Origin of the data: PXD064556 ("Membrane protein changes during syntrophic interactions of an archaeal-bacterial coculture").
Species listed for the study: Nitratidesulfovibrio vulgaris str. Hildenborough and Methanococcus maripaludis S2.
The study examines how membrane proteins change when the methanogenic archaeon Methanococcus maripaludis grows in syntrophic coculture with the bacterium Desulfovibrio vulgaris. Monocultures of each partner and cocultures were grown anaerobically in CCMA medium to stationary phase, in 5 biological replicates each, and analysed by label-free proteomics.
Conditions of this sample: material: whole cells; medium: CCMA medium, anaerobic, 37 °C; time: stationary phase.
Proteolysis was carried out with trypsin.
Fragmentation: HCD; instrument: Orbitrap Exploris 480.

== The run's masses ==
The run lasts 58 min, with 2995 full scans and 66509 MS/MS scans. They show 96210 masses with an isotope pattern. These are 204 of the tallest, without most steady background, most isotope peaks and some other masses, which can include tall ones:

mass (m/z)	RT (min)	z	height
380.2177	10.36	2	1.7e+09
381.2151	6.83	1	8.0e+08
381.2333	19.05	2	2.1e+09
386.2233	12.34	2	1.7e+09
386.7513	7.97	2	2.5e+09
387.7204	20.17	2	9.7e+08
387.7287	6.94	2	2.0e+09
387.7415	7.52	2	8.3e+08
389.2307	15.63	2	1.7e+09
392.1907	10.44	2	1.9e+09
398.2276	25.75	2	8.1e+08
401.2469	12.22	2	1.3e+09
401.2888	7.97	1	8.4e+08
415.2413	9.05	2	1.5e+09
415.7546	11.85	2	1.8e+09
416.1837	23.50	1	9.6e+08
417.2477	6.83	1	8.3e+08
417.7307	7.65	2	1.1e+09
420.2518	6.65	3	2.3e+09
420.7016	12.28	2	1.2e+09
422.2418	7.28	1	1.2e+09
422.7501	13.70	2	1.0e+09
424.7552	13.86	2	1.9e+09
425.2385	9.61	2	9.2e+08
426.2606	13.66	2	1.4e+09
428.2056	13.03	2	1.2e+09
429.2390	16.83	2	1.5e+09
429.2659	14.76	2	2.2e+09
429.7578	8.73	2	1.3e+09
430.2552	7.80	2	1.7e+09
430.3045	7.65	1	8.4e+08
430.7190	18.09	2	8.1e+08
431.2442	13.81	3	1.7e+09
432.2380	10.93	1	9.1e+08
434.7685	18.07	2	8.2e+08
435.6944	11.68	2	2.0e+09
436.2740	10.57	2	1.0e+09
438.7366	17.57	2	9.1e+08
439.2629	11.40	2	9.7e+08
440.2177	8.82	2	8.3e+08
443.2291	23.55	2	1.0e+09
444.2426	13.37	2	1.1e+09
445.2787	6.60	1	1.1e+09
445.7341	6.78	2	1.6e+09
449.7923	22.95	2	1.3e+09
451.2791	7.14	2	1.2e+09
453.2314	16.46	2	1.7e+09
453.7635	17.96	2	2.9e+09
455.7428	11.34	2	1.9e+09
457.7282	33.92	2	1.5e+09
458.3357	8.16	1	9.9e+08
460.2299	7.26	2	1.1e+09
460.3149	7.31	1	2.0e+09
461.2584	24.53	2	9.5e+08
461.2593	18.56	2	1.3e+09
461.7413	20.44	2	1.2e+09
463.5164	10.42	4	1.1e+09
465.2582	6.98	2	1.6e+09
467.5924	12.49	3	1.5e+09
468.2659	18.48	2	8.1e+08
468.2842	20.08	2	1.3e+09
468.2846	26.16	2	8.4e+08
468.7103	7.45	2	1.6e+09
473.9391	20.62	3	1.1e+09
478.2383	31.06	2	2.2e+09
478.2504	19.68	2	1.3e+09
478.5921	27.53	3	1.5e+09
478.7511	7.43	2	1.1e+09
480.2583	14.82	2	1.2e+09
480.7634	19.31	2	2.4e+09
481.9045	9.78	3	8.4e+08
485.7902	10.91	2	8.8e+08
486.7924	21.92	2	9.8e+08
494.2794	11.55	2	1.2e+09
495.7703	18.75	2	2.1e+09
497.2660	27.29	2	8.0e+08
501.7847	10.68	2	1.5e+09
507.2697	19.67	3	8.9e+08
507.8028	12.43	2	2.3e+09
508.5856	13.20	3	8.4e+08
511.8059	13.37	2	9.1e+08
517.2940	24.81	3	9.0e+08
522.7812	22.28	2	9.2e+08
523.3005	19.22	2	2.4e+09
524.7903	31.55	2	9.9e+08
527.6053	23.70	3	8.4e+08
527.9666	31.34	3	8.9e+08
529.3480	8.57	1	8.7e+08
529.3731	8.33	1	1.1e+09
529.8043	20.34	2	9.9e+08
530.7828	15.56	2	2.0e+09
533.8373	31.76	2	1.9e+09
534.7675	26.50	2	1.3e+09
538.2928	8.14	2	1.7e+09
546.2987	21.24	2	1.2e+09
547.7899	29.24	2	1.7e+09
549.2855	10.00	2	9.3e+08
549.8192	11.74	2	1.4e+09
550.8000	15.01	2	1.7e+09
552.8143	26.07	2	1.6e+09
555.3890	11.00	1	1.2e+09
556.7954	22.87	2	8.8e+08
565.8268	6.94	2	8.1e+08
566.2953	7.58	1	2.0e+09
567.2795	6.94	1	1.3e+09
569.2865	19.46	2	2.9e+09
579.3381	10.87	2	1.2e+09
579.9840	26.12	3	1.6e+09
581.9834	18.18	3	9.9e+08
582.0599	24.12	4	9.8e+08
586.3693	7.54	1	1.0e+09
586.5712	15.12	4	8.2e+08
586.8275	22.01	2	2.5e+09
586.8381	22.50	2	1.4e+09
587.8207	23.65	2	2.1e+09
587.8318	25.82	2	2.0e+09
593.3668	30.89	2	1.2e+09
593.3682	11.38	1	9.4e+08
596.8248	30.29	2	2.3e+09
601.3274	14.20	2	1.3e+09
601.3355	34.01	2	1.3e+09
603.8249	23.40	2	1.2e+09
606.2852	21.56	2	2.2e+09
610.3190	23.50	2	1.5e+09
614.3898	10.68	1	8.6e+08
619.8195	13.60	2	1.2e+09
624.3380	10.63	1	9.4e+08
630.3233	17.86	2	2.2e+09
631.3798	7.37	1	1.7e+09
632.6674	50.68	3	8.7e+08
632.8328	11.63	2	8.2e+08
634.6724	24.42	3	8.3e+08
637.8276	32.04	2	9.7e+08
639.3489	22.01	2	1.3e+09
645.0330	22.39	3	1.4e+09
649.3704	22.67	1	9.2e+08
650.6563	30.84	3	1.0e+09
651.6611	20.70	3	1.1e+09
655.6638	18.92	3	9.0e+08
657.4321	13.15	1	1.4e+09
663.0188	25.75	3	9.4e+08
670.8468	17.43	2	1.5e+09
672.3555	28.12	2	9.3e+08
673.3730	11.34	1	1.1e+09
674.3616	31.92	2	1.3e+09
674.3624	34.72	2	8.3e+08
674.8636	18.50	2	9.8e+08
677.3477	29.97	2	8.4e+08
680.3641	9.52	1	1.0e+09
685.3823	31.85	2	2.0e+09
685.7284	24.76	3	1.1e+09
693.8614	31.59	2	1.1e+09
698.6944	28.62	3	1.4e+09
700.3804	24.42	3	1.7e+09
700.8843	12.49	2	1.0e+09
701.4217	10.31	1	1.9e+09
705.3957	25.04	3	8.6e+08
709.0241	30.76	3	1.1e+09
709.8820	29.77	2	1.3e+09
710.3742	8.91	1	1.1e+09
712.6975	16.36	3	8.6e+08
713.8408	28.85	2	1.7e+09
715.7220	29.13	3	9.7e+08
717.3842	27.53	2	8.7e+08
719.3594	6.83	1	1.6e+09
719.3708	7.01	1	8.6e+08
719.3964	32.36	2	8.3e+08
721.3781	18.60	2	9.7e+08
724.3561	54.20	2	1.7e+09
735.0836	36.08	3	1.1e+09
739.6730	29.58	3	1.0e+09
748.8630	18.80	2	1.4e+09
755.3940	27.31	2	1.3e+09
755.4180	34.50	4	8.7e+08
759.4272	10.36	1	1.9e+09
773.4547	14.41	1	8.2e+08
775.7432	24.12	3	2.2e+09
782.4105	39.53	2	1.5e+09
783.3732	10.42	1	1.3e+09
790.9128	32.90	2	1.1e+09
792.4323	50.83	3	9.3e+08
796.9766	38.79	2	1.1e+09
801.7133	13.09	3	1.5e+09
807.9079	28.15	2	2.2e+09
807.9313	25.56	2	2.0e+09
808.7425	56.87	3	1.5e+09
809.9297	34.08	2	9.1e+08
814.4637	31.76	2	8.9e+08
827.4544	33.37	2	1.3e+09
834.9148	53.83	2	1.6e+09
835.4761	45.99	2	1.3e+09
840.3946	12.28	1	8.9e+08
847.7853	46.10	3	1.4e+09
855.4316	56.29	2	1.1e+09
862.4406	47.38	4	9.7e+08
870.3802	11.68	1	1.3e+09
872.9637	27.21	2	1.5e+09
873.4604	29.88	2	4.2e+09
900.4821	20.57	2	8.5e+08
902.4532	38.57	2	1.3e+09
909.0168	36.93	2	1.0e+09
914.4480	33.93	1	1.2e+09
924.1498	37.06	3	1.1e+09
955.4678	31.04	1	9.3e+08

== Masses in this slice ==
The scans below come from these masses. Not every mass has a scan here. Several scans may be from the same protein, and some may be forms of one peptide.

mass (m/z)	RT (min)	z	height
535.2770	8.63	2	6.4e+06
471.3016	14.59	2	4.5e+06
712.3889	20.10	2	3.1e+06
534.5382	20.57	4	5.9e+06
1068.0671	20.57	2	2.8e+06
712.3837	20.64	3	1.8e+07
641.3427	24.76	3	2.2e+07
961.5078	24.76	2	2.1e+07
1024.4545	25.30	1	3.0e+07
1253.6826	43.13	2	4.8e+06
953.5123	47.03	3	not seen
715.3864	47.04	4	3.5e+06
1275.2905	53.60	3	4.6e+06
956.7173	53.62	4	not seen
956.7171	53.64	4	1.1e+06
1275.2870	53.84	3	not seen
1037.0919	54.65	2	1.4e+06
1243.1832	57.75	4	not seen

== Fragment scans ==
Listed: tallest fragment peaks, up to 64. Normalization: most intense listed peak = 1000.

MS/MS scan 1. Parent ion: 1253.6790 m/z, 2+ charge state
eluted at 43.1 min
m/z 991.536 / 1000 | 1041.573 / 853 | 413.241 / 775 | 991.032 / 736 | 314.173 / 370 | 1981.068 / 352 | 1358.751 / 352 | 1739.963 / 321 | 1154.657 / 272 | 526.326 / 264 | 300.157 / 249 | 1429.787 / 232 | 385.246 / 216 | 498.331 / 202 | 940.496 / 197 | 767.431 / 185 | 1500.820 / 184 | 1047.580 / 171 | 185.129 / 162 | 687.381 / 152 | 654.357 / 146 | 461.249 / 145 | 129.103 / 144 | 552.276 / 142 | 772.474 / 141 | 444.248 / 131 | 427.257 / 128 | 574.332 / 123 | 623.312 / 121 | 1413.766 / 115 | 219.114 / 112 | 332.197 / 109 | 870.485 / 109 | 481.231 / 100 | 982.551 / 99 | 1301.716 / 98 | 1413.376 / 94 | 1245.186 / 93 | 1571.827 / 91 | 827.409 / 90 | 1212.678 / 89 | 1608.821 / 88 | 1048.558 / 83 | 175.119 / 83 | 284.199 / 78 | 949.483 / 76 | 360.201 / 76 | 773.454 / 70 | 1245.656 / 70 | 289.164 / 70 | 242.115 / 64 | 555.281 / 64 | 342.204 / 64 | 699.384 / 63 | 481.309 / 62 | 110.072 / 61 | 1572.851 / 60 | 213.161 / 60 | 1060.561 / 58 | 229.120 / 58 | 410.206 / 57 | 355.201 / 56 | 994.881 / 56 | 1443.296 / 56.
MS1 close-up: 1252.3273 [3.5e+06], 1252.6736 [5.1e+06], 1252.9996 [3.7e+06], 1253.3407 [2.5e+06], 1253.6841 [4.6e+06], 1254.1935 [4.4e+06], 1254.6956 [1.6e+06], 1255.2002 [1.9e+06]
Best match: unidentified
Several fragments fit a peptide of similar m/z: IAEVLPGSPAAAAGFLPGDVVLTAGGR (2+, m/z 1253.69): y1 175.119, b2 185.129, y3 289.164, b3 314.173, y4 360.201, b4 413.241, y5 461.249, b5 526.326, y6 574.332, b8 767.431, y11 1041.573, y12 1154.657, y13 1301.716, y14 1358.751, y15 1429.787, y16 1500.820

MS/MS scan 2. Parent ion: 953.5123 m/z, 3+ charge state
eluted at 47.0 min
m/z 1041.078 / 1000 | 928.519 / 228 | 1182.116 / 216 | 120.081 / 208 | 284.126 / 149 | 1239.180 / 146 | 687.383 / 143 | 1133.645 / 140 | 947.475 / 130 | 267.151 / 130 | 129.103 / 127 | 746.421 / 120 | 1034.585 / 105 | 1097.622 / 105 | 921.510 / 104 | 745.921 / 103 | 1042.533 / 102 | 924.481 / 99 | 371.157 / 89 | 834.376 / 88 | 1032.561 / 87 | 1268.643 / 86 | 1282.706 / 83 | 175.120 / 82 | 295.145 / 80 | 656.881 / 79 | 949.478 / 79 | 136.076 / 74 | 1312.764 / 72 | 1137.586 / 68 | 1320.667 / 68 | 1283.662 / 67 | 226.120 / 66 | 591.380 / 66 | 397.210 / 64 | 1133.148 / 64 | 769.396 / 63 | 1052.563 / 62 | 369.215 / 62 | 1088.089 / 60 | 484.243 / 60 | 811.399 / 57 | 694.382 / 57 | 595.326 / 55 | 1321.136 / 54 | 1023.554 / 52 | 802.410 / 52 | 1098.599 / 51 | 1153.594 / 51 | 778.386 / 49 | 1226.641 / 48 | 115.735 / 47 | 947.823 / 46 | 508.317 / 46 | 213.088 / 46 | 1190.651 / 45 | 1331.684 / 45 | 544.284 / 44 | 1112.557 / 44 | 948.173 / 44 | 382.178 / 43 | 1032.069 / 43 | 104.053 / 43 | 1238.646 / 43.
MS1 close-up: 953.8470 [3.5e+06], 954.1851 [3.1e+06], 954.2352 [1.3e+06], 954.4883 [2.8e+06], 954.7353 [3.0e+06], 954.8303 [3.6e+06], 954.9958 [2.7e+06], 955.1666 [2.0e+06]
Best match: FFSPDALPQPIAFDHATIIADFLRR
Probability: 0.90
Other contenders: nothing close
From: MutT/nudix family protein (DVU_2245, Q729V3, Nitratidesulfovibrio vulgaris)
Peak identities:
120.081: F immonium
175.120: y1
213.088: internal-PD
226.120: internal-PQ
267.151: a2
284.126: internal-PDA
295.145: b2
371.157: internal-SPDA
382.178: b3
397.210: internal-PDAL
544.284: internal-PIAFD
591.380: y4
656.881: y11^2+
778.386: b7
928.519: y16^2+
947.823: p-NH3^3+
1032.069: y18-H2O^2+
1032.561: y18-NH3^2+
1041.078: y18^2+
1097.622: y19^2+
1133.148: y20^2+
1133.645: y20^2+ 13C
1182.116: y21-NH3^2+
1190.651: y21^2+
1239.180: y22^2+
1282.706: y23^2+
1312.764: y11

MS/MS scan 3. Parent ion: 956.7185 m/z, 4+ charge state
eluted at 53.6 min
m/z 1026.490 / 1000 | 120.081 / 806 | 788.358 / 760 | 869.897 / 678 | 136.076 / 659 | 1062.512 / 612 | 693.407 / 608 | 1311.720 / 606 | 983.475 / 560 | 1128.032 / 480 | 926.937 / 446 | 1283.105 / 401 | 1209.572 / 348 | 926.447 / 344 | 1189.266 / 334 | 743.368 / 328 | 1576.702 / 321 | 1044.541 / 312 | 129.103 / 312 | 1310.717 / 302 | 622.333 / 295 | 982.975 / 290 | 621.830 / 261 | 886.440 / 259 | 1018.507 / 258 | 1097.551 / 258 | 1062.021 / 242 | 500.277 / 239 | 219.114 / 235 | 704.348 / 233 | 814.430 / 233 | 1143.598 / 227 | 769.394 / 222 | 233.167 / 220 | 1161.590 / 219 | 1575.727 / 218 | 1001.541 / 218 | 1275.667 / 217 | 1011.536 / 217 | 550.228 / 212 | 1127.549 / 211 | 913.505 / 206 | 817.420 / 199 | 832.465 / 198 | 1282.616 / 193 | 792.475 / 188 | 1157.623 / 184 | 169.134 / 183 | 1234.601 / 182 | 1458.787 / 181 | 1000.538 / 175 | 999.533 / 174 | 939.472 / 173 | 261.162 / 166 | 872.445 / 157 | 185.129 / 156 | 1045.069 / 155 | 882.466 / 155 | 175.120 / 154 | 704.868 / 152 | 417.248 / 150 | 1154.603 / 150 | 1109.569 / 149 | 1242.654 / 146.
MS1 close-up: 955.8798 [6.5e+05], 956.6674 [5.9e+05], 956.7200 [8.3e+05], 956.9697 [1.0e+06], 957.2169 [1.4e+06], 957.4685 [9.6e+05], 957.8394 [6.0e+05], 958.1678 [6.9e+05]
Best match: FAASAANALSIGSVFYMSALLYPEDHAPGEPNDLER
Probability: 0.90
Other contenders: nothing close
From: Uncharacterized protein (DVU_1980, Q72AL2, Nitratidesulfovibrio vulgaris)
Peak identities:
120.081: F immonium
136.076: Y immonium
175.120: y1
185.129: internal-AL
219.114: b2
417.248: y3
550.228: internal-PEDHA
704.348: b8
743.368: y6
788.358: y14^2+
817.420: b9
869.897: y15^2+
886.440: b10-H2O
926.447: y16^2+
982.975: y17^2+
983.475: y17^2+ 13C
999.533: b11-H2O
1000.538: b11-H2O 13C
1001.541: b11-H2O 13C2
1018.507: y18^2+
1026.490: y9
1062.021: y19^2+
1097.551: y10
1127.549: y20^2+
1143.598: b13-H2O
1161.590: b13
1234.601: y11
1242.654: b14-H2O
1282.616: y22^2+
1575.727: y14

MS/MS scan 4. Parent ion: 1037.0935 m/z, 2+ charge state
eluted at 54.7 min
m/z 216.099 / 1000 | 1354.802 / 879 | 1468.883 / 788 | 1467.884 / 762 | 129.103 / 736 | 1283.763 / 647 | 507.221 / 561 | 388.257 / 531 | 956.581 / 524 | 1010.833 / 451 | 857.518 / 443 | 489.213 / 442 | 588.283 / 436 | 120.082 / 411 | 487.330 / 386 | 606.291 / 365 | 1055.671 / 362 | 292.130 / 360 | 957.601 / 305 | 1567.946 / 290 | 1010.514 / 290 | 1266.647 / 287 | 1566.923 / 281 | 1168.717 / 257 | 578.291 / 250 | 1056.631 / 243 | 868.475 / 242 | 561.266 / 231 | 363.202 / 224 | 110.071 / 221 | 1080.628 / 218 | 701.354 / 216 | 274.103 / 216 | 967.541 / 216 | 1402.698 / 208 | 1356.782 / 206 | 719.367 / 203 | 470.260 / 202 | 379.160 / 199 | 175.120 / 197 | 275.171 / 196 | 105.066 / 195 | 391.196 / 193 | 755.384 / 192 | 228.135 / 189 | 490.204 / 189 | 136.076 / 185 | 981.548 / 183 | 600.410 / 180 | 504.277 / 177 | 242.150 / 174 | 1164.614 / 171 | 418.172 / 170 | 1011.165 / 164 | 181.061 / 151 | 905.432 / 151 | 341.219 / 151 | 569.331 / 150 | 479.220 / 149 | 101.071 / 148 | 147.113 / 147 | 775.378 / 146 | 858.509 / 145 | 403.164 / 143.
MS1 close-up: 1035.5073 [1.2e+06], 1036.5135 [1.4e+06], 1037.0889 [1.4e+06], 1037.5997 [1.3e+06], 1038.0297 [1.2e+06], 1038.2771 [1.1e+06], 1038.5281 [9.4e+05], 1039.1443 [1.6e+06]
Best match: SQYGAVLADLVVQELVLQK
Probability: 0.99
Other contenders: nothing close
From: peptidylprolyl isomerase (DVU_1902, Q72AT8, Nitratidesulfovibrio vulgaris)
Peak identities:
101.071: Q immonium
129.103: y1-H2O
136.076: Y immonium
147.113: y1
216.099: b2
228.135: internal-VQ
242.150: internal-LQ
275.171: y2
292.130: internal-QY
341.219: internal-VLQ
379.160: b3
388.257: y3
391.196: internal-YGAV
418.172: b4-H2O
470.260: internal-VQEL
487.330: y4
489.213: b5-H2O
507.221: b5
578.291: a6
588.283: b6-H2O
600.410: y5
606.291: b6
701.354: b7-H2O
719.367: b7
857.518: y7
905.432: b9
956.581: y8
1168.717: y10
1283.763: y11
1354.802: y12
1467.884: y13
1468.883: y13 13C

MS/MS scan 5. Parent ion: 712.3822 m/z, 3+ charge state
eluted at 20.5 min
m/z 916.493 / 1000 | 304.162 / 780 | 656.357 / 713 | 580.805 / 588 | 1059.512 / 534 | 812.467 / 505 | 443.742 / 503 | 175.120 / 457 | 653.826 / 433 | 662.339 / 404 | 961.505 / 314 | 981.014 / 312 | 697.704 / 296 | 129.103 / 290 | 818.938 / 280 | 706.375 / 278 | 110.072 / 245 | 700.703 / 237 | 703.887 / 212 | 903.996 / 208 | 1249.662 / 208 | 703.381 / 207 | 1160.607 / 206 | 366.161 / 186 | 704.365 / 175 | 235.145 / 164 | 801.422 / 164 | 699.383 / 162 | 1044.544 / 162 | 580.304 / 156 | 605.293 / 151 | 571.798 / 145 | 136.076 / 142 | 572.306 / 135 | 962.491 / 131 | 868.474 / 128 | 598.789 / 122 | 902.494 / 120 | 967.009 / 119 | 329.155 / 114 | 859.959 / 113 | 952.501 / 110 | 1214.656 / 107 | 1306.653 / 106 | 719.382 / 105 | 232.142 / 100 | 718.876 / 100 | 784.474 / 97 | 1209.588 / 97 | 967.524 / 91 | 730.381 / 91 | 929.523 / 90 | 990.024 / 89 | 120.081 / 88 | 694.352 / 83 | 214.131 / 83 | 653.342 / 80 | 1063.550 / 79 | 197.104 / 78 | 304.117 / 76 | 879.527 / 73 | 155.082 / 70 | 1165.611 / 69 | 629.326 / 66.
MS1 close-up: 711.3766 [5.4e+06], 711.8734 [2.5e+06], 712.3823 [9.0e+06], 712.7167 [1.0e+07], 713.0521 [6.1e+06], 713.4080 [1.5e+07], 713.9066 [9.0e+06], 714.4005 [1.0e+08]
Best match: GRDAVSLLPPQDRTPVEER
Probability: 0.99
Other contenders: nothing close
From: Uncharacterized protein (DVU_1980, Q72AL2, Nitratidesulfovibrio vulgaris)
Peak identities:
175.120: y1
197.104: b2-NH3
214.131: b2
304.162: y2
329.155: b3
443.742: y7^2+
605.293: y10-NH3^2+
629.326: y5
653.826: y11-NH3^2+
662.339: y11^2+
699.383: b7
703.381: b13^2+
703.887: b13^2+ 13C
706.375: p-H2O^3+
718.876: y12^2+
719.382: y12^2+ 13C
730.381: y6
784.474: a8
812.467: b8
818.938: y14^2+
859.959: y15-NH3^2+
868.474: y15^2+
903.996: y16^2+
916.493: b17^2+
952.501: y17-H2O^2+
961.505: y17^2+
981.014: b18^2+
1209.588: y10-NH3
1249.662: b12
1306.653: y11-NH3

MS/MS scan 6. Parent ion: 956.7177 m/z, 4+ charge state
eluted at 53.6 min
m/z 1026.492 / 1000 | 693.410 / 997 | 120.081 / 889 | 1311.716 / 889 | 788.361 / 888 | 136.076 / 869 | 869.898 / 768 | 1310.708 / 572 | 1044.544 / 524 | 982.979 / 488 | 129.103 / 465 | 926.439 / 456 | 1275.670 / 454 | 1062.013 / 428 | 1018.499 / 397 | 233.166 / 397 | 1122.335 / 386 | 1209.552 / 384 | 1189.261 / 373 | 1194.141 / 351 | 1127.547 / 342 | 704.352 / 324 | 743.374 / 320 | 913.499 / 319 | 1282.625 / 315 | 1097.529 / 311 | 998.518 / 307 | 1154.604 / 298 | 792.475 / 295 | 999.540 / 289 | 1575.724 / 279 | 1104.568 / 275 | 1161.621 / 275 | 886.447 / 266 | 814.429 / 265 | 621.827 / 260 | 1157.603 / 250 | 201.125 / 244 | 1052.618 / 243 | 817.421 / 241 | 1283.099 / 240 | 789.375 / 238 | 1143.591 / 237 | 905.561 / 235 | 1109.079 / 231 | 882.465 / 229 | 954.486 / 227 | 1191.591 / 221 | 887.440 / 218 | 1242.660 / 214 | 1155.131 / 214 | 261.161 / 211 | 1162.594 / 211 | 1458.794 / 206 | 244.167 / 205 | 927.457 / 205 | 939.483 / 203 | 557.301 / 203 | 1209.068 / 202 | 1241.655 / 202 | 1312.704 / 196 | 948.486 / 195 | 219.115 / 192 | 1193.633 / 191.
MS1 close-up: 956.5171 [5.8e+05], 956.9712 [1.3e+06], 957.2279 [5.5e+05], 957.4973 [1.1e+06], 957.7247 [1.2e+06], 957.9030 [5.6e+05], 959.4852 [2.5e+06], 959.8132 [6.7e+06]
Same precursor as scan 3 and at about the same time. Shared peaks include that scan's y10, y14, y14^2+, y15^2+, y16^2+, y17^2+, y18^2+ and y19^2+.
Best match: FAASAANALSIGSVFYMSALLYPEDHAPGEPNDLER
Probability: 0.90
Other contenders: nothing close
From: Uncharacterized protein (DVU_1980, Q72AL2, Nitratidesulfovibrio vulgaris)
Peak identities:
120.081: F immonium
136.076: Y immonium
201.125: internal-LS
219.115: b2
743.374: y6
788.361: y14^2+
817.421: b9
869.898: y15^2+
886.447: b10-H2O
887.440: b10-NH3
926.439: y16^2+
982.979: y17^2+
999.540: b11-H2O
1018.499: y18^2+
1026.492: y9
1062.013: y19^2+
1097.529: y10
1143.591: b13-H2O
1209.068: y21^2+
1242.660: b14-H2O
1575.724: y14

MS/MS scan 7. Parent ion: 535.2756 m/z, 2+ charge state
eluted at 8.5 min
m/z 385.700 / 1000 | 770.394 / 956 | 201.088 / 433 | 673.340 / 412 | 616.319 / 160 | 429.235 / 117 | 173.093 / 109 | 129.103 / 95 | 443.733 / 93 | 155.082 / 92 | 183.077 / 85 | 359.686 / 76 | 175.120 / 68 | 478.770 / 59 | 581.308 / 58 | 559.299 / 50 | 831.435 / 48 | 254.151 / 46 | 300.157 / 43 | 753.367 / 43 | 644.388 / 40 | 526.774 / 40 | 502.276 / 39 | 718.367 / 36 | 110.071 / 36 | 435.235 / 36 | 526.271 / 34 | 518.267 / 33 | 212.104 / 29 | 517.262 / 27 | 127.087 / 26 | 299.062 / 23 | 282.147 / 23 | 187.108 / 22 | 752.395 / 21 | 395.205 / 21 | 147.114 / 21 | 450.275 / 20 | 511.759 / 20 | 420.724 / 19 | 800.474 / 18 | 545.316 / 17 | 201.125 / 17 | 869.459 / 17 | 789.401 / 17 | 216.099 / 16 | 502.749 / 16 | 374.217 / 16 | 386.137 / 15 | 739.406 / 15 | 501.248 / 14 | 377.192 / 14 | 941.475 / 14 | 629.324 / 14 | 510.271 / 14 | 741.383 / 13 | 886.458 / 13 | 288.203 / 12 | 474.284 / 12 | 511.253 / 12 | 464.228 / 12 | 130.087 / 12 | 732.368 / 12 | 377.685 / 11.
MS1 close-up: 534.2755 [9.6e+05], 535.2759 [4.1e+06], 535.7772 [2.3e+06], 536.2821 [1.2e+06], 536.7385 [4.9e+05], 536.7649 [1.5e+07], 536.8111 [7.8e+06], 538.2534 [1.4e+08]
Best match: EAVPGGGGAAQR
Probability: 0.99
Other contenders: nothing close
From: peptidylprolyl isomerase (DVU_1902, Q72AT8, Nitratidesulfovibrio vulgaris)
Peak identities:
127.087: internal-PG-CO
155.082: internal-PG
173.093: a2
175.120: y1
183.077: b2-H2O
201.088: b2
212.104: internal-PGG
254.151: internal-VPG
282.147: b3-H2O
300.157: b3
374.217: y3
385.700: y9^2+
435.235: y10^2+
502.276: y5
511.253: b6
526.271: p-H2O^2+
526.774: p-H2O^2+ 13C
559.299: y6
616.319: y7
673.340: y8
753.367: y9-NH3
770.394: y9
869.459: y10

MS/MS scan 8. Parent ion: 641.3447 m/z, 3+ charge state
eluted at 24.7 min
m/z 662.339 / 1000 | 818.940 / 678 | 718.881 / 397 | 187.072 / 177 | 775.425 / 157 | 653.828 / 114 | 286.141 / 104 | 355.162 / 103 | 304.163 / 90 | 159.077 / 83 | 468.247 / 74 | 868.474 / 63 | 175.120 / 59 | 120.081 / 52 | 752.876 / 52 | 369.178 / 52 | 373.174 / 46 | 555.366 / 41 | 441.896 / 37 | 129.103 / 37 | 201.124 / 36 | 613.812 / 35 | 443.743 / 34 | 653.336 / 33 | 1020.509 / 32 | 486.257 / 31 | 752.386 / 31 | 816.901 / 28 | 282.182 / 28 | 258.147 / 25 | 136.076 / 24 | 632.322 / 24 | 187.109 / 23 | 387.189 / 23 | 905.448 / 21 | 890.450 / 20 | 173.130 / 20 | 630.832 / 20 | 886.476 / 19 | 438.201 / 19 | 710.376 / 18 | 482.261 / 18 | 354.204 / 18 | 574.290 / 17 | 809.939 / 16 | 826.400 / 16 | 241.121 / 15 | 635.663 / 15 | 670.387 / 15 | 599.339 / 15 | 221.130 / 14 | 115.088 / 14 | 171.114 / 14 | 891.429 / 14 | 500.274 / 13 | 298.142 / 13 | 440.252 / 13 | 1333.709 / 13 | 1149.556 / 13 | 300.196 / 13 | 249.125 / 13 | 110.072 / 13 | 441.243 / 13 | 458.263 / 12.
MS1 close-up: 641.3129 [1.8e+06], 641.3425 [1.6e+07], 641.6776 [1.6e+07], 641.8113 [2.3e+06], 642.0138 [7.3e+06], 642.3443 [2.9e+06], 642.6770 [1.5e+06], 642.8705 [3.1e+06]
Against scan 5, this peptide measures about 213.11 Da lighter. Shared peaks include scan 5's y1, y2, y7^2+, y11^2+, y12^2+, y14^2+ and y15^2+.
Best match: DAVSLLPPQDRTPVEER
Probability: 0.99
Other contenders: nothing close
From: Uncharacterized protein (DVU_1980, Q72AL2, Nitratidesulfovibrio vulgaris)
Peak identities:
159.077: a2
171.114: internal-AV
173.130: internal-SL-CO
175.120: y1
187.072: b2
187.109: internal-VS
201.124: internal-SL
258.147: a3
282.182: internal-VSL-H2O
286.141: b3
300.196: internal-VSL
304.163: y2
355.162: b4-H2O
373.174: b4
438.201: internal-PPQD
443.743: y7^2+
458.263: a5
468.247: b5-H2O
486.257: b5
599.339: b6
613.812: y10^2+
635.663: p-NH3^3+
653.336: y11-H2O^2+
653.828: y11-NH3^2+
662.339: y11^2+
718.881: y12^2+
775.425: y13^2+
818.940: y14^2+
868.474: y15^2+
886.476: y7

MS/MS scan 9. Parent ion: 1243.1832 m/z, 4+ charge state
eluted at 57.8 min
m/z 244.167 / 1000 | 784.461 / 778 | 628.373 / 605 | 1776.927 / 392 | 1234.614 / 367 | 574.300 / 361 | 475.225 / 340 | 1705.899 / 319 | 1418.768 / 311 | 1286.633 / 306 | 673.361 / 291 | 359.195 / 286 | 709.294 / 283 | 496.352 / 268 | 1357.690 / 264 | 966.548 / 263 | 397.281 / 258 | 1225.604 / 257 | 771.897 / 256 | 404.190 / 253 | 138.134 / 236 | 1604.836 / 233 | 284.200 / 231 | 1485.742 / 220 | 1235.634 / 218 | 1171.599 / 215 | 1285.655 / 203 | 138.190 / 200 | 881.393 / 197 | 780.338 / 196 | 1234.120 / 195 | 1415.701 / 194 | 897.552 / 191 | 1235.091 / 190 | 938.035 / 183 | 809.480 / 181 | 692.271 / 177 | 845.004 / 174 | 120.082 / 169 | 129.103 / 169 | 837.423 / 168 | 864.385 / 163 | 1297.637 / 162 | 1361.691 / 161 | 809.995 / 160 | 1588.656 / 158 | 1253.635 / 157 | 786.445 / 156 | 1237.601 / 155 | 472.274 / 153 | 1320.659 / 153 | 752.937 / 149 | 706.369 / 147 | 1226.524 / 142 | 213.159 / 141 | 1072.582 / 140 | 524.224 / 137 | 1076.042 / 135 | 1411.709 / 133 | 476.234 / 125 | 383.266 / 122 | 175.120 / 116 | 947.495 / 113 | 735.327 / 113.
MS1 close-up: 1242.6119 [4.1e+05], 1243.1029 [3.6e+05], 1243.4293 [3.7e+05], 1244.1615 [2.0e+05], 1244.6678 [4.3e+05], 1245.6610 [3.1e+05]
Best match: no peptide assigned

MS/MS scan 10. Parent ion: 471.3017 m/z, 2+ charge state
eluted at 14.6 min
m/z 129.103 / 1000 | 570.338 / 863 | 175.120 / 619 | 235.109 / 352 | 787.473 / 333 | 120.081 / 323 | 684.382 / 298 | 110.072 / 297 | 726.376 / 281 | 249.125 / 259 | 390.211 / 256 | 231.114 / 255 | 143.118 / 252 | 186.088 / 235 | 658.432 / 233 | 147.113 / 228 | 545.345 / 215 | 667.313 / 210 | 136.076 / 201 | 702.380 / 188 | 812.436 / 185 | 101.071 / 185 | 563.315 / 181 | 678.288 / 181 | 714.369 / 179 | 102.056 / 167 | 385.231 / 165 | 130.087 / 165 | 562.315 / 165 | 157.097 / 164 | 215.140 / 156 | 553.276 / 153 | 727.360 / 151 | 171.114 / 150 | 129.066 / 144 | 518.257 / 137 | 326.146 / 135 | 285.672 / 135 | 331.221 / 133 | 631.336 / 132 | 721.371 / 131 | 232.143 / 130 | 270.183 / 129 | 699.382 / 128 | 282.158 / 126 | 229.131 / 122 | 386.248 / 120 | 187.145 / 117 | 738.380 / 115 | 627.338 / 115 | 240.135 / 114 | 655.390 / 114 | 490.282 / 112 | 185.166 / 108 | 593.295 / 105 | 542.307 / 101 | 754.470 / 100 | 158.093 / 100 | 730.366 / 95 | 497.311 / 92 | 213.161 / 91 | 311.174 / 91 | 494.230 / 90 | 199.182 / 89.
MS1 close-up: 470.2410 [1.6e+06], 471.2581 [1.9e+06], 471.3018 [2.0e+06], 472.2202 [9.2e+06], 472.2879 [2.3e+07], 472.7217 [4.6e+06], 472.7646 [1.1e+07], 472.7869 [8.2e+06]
Best match: GIVLVERR
Probability: 0.90
Other contenders: nothing close
From: MutT/nudix family protein (DVU_2245, Q729V3, Nitratidesulfovibrio vulgaris)
Peak identities:
102.056: E immonium
143.118: a2
158.093: y1-NH3
171.114: b2
175.120: y1
270.183: b3
331.221: y2
386.248: y6^2+
542.307: y4-NH3
655.390: y5-NH3

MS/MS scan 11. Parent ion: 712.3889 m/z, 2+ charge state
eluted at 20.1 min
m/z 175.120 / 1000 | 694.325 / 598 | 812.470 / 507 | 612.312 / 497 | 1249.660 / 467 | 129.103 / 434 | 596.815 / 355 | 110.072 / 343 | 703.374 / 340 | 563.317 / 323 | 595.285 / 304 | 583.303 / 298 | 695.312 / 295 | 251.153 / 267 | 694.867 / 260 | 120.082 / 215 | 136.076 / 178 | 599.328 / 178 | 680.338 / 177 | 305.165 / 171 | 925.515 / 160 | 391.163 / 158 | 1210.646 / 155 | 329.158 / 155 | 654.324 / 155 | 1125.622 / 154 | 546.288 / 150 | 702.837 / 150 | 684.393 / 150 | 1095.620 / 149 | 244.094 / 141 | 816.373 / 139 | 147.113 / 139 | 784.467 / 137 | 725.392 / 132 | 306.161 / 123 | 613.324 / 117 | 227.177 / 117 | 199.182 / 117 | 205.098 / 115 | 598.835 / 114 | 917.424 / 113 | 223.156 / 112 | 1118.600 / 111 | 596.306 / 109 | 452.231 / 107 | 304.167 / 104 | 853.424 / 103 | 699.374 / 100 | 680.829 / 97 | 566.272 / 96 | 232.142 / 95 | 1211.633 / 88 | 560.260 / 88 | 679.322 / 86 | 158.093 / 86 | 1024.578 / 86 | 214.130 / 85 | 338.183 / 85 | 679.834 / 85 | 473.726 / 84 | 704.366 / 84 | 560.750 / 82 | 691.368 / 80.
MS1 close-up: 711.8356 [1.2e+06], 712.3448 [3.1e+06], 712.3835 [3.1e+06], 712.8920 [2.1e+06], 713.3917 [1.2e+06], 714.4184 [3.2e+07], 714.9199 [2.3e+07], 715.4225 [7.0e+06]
Compared with scan 5, the neutral mass is about 711.36 Da lighter. Recurring here: scan 5's b2, b3, b7, b8, b12 and y1.
Best match: GRDAVSLLPPQDR
Probability: 0.99
Other contenders: nothing close
From: Uncharacterized protein (DVU_1980, Q72AL2, Nitratidesulfovibrio vulgaris)
Peak identities:
158.093: y1-NH3
175.120: y1
214.130: b2
329.158: b3
595.285: y5-NH3
596.815: y11-H2O^2+
612.312: y5
699.374: b7
703.374: p-H2O^2+
725.392: y6
784.467: a8
812.470: b8
925.515: y8
1024.578: y9
1095.620: y10
1210.646: y11
1249.660: b12

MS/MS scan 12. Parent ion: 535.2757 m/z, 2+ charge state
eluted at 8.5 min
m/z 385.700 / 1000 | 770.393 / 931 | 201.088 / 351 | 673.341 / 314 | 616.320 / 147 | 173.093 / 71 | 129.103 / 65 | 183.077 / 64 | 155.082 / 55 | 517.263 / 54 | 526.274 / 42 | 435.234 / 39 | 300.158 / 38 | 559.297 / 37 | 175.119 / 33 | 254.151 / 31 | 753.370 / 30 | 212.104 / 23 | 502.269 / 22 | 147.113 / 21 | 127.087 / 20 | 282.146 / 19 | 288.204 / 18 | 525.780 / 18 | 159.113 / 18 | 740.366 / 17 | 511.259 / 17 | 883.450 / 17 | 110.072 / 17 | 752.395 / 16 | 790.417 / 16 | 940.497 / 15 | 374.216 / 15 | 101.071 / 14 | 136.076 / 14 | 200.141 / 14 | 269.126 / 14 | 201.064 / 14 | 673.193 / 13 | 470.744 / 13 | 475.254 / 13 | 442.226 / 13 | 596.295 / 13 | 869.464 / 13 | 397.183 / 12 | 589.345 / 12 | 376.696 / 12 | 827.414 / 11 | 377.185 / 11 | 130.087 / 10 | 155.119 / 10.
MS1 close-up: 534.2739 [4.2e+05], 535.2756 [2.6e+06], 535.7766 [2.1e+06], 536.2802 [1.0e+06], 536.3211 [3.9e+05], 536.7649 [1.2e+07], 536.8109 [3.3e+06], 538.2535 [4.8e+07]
The same precursor as scan 7 and at about the same time. Recurring here: that scan's y3, y6, y7, y8, y9, y9^2+, y10 and y10^2+.
Best match: EAVPGGGGAAQR
Probability: 0.99
Other contenders: nothing close
From: peptidylprolyl isomerase (DVU_1902, Q72AT8, Nitratidesulfovibrio vulgaris)
Peak identities:
101.071: Q immonium
127.087: internal-PG-CO
155.082: internal-PG
173.093: a2
175.119: y1
183.077: b2-H2O
201.088: b2
212.104: internal-PGG
254.151: internal-VPG
269.126: internal-PGGG
282.146: b3-H2O
300.158: b3
374.216: y3
377.185: y9-NH3^2+
385.700: y9^2+
397.183: internal-PGGGGA
435.234: y10^2+
526.274: p-H2O^2+
559.297: y6
616.320: y7
673.341: y8
753.370: y9-NH3
770.393: y9
869.464: y10
940.497: y11

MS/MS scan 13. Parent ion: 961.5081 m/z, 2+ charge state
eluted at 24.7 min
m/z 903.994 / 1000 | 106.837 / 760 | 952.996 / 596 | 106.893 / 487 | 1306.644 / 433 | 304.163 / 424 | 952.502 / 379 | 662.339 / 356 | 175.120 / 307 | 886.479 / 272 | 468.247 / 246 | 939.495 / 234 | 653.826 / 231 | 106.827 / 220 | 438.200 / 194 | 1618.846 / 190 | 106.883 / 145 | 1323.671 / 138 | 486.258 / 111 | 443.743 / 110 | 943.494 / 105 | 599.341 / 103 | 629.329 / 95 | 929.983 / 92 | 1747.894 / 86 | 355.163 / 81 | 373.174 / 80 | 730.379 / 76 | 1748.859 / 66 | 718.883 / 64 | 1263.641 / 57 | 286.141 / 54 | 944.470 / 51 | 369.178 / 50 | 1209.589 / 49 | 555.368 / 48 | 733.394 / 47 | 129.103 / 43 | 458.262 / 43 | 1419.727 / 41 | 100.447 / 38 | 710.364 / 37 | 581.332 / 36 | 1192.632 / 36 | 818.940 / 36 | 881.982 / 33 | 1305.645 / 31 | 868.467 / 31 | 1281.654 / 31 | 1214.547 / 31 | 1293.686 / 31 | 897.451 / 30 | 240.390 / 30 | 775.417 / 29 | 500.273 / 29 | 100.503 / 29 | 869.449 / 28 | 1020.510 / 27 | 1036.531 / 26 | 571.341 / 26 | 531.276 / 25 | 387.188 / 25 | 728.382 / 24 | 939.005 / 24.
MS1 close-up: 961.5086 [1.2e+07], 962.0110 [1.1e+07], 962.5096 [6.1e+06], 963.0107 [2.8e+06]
The same neutral mass as scan 8, at another charge and at about the same time. Recurring here: that scan's y1, y2, y7, y11^2+, y12^2+, y13^2+, y14^2+ and y15^2+.
Best match: DAVSLLPPQDRTPVEER
Probability: 0.99
Other contenders: nothing close
From: Uncharacterized protein (DVU_1980, Q72AL2, Nitratidesulfovibrio vulgaris)
Peak identities:
175.120: y1
286.141: b3
304.163: y2
355.163: b4-H2O
373.174: b4
438.200: internal-PPQD
458.262: a5
468.247: b5-H2O
486.258: b5
581.332: b6-H2O
599.341: b6
629.329: y5
653.826: y11-NH3^2+
662.339: y11^2+
710.364: y12-NH3^2+
718.883: y12^2+
730.379: y6
775.417: y13^2+
818.940: y14^2+
868.467: y15^2+
869.449: y7-NH3
886.479: y7
903.994: y16^2+
952.502: p-H2O^2+
952.996: p-NH3^2+
1036.531: b10
1192.632: b11
1209.589: y10-NH3
1293.686: b12
1306.644: y11-NH3
1323.671: y11
1419.727: y12-NH3
1618.846: b15
1747.894: b16

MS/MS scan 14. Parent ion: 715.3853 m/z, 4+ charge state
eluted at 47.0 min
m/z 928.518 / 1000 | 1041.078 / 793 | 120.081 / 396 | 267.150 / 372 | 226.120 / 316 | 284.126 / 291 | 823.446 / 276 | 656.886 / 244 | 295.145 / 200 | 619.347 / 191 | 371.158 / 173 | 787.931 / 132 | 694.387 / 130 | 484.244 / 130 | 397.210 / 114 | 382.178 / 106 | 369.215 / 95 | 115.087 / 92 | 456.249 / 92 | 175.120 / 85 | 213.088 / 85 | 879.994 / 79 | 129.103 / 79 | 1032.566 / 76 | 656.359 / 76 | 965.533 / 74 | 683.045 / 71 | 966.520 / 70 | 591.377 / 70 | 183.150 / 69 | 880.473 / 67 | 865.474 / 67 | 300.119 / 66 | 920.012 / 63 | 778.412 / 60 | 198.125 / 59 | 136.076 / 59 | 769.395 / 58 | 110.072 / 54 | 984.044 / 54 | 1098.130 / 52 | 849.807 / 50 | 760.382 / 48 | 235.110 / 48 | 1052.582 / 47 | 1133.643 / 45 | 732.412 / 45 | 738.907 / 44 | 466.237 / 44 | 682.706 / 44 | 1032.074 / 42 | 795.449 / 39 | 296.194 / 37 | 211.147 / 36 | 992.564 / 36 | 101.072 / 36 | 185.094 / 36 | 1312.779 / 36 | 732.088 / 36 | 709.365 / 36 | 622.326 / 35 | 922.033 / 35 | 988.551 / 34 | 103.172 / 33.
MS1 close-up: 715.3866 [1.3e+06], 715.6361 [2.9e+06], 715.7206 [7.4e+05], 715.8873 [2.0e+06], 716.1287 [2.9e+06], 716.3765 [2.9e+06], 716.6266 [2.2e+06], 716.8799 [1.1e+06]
The same neutral mass as scan 2, in a different charge state and at about the same time. Recurring here: that scan's b2, b3, y1, y4, y11^2+, y16^2+ and y18^2+.
Best match: FFSPDALPQPIAFDHATIIADFLRR
Probability: 0.90
Other contenders: nothing close
From: MutT/nudix family protein (DVU_2245, Q729V3, Nitratidesulfovibrio vulgaris)
Peak identities:
101.072: Q immonium
110.072: H immonium
120.081: F immonium
175.120: y1
183.150: internal-LP-CO
185.094: internal-SP
198.125: internal-PQ-CO
211.147: internal-LP
213.088: internal-PD
226.120: internal-PQ
235.110: internal-FS
267.150: a2
284.126: internal-PDA
295.145: b2
296.194: y4^2+
300.119: internal-SPD
371.158: internal-SPDA
382.178: b3
397.210: internal-PDAL
591.377: y4
619.347: y16^3+
622.326: internal-PDALPQ
656.886: y11^2+
694.387: y18^3+
732.088: y19^3+
760.382: b7-H2O
787.931: y13^2+
823.446: y14^2+
879.994: y15^2+
920.012: y16-NH3^2+
928.518: y16^2+
984.044: y17-NH3^2+
992.564: y17^2+
1032.074: y18-H2O^2+
1032.566: y18-NH3^2+
1041.078: y18^2+

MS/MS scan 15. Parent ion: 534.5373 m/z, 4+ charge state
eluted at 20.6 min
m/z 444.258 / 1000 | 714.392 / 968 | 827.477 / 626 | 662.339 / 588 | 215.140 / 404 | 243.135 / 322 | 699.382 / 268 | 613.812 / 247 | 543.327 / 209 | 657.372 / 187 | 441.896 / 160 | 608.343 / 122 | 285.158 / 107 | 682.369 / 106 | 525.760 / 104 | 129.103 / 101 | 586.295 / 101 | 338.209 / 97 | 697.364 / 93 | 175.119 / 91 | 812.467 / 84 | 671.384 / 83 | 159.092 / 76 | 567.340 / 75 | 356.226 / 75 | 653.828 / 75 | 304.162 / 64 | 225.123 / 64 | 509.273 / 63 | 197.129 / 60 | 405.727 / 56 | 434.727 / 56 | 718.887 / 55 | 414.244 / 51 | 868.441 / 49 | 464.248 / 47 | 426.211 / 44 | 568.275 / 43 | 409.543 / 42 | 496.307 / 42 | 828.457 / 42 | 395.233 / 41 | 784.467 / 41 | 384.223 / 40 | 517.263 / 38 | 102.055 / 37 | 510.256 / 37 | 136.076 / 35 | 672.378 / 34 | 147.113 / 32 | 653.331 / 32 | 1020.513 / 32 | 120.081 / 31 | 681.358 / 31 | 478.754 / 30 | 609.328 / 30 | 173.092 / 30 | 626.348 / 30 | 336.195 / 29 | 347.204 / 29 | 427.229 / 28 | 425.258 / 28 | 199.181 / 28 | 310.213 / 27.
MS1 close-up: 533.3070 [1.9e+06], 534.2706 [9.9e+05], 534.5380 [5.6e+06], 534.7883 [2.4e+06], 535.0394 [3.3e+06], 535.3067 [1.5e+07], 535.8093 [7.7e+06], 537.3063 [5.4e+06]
Same neutral mass as scan 5, in a different charge state and at about the same time. Shared peaks include that scan's b7, b8, y1, y2, y11^2+ and y12^2+.
Best match: GRDAVSLLPPQDRTPVEER
Probability: 0.90
Other contenders: nothing close
From: Uncharacterized protein (DVU_1980, Q72AL2, Nitratidesulfovibrio vulgaris)
Peak identities:
102.055: E immonium
175.119: y1
304.162: y2
409.543: y10^3+
441.896: y11^3+
586.295: b6
613.812: y10^2+
653.331: y11-H2O^2+
653.828: y11-NH3^2+
662.339: y11^2+
671.384: a7
699.382: b7
718.887: y12^2+
784.467: a8
812.467: b8
Apparently also in the isolation window: ELLGNVPATR (2+, m/z 535.31): b2 243.135, y3 347.204, y4 444.258, y5 543.327, y6 657.372, y7 714.392, y8 827.477

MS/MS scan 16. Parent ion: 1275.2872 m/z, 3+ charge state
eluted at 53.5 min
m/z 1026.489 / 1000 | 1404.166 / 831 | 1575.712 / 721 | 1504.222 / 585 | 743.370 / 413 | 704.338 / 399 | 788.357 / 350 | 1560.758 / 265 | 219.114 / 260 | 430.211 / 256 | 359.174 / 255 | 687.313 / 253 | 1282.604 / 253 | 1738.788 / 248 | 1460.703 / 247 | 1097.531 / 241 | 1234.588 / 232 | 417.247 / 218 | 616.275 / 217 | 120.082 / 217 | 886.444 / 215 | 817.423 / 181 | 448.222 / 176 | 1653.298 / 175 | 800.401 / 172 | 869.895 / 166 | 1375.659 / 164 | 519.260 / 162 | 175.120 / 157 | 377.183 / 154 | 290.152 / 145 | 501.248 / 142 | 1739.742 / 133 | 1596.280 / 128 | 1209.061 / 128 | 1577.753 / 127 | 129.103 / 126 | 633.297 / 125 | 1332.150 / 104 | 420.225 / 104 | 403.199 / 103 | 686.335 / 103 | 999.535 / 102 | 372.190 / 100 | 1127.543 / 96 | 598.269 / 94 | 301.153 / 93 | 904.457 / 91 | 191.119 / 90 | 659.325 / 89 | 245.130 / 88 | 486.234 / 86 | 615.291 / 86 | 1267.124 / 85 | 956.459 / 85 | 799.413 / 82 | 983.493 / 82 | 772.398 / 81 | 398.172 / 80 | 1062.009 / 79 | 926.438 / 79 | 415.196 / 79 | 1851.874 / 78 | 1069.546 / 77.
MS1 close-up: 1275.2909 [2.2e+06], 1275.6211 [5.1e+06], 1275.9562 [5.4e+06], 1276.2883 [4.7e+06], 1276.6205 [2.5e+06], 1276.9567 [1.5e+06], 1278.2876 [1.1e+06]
The same neutral mass as scan 6, at another charge and at about the same time. Recurring here: scan 6's y9, y10, y14, y14^2+, y15^2+, y16^2+, y19^2+ and y21^2+.
Best match: FAASAANALSIGSVFYMSALLYPEDHAPGEPNDLER
Probability: 0.99
Other contenders: nothing close
From: Uncharacterized protein (DVU_1980, Q72AL2, Nitratidesulfovibrio vulgaris)
Peak identities:
120.082: F immonium
175.120: y1
191.119: a2
219.114: b2
290.152: b3
301.153: internal-AASA
359.174: b4-H2O
372.190: y6^2+
377.183: b4
398.172: internal-GEPN
417.247: y3
420.225: a5
430.211: b5-H2O
448.222: b5
501.248: b6-H2O
519.260: b6
615.291: b7-H2O
616.275: b7-NH3
633.297: b7
686.335: b8-H2O
687.313: b8-NH3
704.338: b8
743.370: y6
788.357: y14^2+
799.413: b9-H2O
800.401: b9-NH3
817.423: b9
869.895: y15^2+
886.444: b10-H2O
904.457: b10
926.438: y16^2+
999.535: b11-H2O
1026.489: y9
1062.009: y19^2+
1097.531: y10
1127.543: y20^2+
1209.061: y21^2+
1234.588: y11
1282.604: y22^2+
1332.150: y23^2+
1375.659: y24^2+
1404.166: y25^2+
1460.703: y26^2+
1504.222: y27^2+
1560.758: y28^2+
1575.712: y14
1596.280: y29^2+
1653.298: y30^2+
1738.788: y15
1851.874: y16

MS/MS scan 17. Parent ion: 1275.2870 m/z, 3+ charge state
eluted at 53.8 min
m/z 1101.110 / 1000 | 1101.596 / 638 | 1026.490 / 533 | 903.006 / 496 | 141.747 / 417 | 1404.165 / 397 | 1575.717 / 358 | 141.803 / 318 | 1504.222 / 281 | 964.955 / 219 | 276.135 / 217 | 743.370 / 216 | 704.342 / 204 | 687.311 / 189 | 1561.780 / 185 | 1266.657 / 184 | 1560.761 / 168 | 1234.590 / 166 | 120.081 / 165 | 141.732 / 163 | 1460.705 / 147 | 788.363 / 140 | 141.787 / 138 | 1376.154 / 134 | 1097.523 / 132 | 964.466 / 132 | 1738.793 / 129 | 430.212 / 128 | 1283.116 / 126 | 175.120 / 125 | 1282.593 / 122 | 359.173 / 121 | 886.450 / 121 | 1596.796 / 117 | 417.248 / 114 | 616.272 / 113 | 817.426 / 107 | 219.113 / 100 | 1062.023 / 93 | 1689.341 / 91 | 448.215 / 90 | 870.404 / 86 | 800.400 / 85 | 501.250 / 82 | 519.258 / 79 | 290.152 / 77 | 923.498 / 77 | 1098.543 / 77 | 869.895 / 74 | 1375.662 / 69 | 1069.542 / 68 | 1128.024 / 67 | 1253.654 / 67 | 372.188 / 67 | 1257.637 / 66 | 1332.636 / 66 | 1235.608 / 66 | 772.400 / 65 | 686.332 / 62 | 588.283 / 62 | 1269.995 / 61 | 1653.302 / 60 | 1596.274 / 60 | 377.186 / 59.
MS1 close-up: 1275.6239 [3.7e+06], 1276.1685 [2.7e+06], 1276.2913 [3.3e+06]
The same precursor as scan 16 and at about the same time. Shared peaks include that scan's y22^2+, y24^2+, y25^2+, y26^2+, y27^2+, y28^2+, y29^2+ and y30^2+.
Best match: FAASAANALSIGSVFYMSALLYPEDHAPGEPNDLER
Probability: 0.99
Other contenders: nothing close
From: Uncharacterized protein (DVU_1980, Q72AL2, Nitratidesulfovibrio vulgaris)
Peak identities:
120.081: F immonium
175.120: y1
219.113: b2
290.152: b3
359.173: b4-H2O
372.188: y6^2+
377.186: b4
417.248: y3
430.212: b5-H2O
448.215: b5
501.250: b6-H2O
519.258: b6
616.272: b7-NH3
686.332: b8-H2O
687.311: b8-NH3
704.342: b8
743.370: y6
788.363: y14^2+
800.400: b9-NH3
817.426: b9
869.895: y15^2+
870.404: y15^2+ 13C
886.450: b10-H2O
1026.490: y9
1062.023: y19^2+
1097.523: y10
1234.590: y11
1282.593: y22^2+
1375.662: y24^2+
1376.154: y24^2+ 13C
1404.165: y25^2+
1460.705: y26^2+
1504.222: y27^2+
1560.761: y28^2+
1575.717: y14
1596.274: y29^2+
1653.302: y30^2+
1738.793: y15

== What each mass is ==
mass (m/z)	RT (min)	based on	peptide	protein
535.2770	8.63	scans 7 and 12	EAVPGGGGAAQR	peptidylprolyl isomerase (Q72AT8)
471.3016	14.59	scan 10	GIVLVERR	MutT/nudix family protein (Q729V3)
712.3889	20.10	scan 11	GRDAVSLLPPQDR	Uncharacterized protein (Q72AL2)
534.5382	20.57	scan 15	GRDAVSLLPPQDRTPVEER	Uncharacterized protein (Q72AL2)
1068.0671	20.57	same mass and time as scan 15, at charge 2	GRDAVSLLPPQDRTPVEER	Uncharacterized protein (Q72AL2)
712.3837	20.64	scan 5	GRDAVSLLPPQDRTPVEER	Uncharacterized protein (Q72AL2)
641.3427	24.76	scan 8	DAVSLLPPQDRTPVEER	Uncharacterized protein (Q72AL2)
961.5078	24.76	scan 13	DAVSLLPPQDRTPVEER	Uncharacterized protein (Q72AL2)
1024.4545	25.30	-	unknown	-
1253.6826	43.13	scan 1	unknown	-
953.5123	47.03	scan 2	FFSPDALPQPIAFDHATIIADFLRR	MutT/nudix family protein (Q729V3)
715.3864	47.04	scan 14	FFSPDALPQPIAFDHATIIADFLRR	MutT/nudix family protein (Q729V3)
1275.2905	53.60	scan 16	FAASAANALSIGSVFYMSALLYPEDHAPGEPNDLER	Uncharacterized protein (Q72AL2)
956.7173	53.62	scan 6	FAASAANALSIGSVFYMSALLYPEDHAPGEPNDLER	Uncharacterized protein (Q72AL2)
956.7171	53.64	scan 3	FAASAANALSIGSVFYMSALLYPEDHAPGEPNDLER	Uncharacterized protein (Q72AL2)
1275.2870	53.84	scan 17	FAASAANALSIGSVFYMSALLYPEDHAPGEPNDLER	Uncharacterized protein (Q72AL2)
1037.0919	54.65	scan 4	SQYGAVLADLVVQELVLQK	peptidylprolyl isomerase (Q72AT8)
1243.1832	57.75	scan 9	unknown	-

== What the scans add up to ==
- Scans 2, 10 and 14: 2 peptides of MutT/nudix family protein (DVU_2245, Q729V3, Nitratidesulfovibrio vulgaris). These scans cover residues 19-26 and 109-133 of its 138 residues.
- Scans 3, 5, 6, 8, 11, 13, 15, 16 and 17: 4 peptides of Uncharacterized protein (DVU_1980, Q72AL2, Nitratidesulfovibrio vulgaris). These scans cover residues 64-82 and 86-121 of its 130 residues.
- Scans 4, 7 and 12: 2 peptides of peptidylprolyl isomerase (DVU_1902, Q72AT8, Nitratidesulfovibrio vulgaris). These scans cover residues 60-78 and 301-312 of its 312 residues.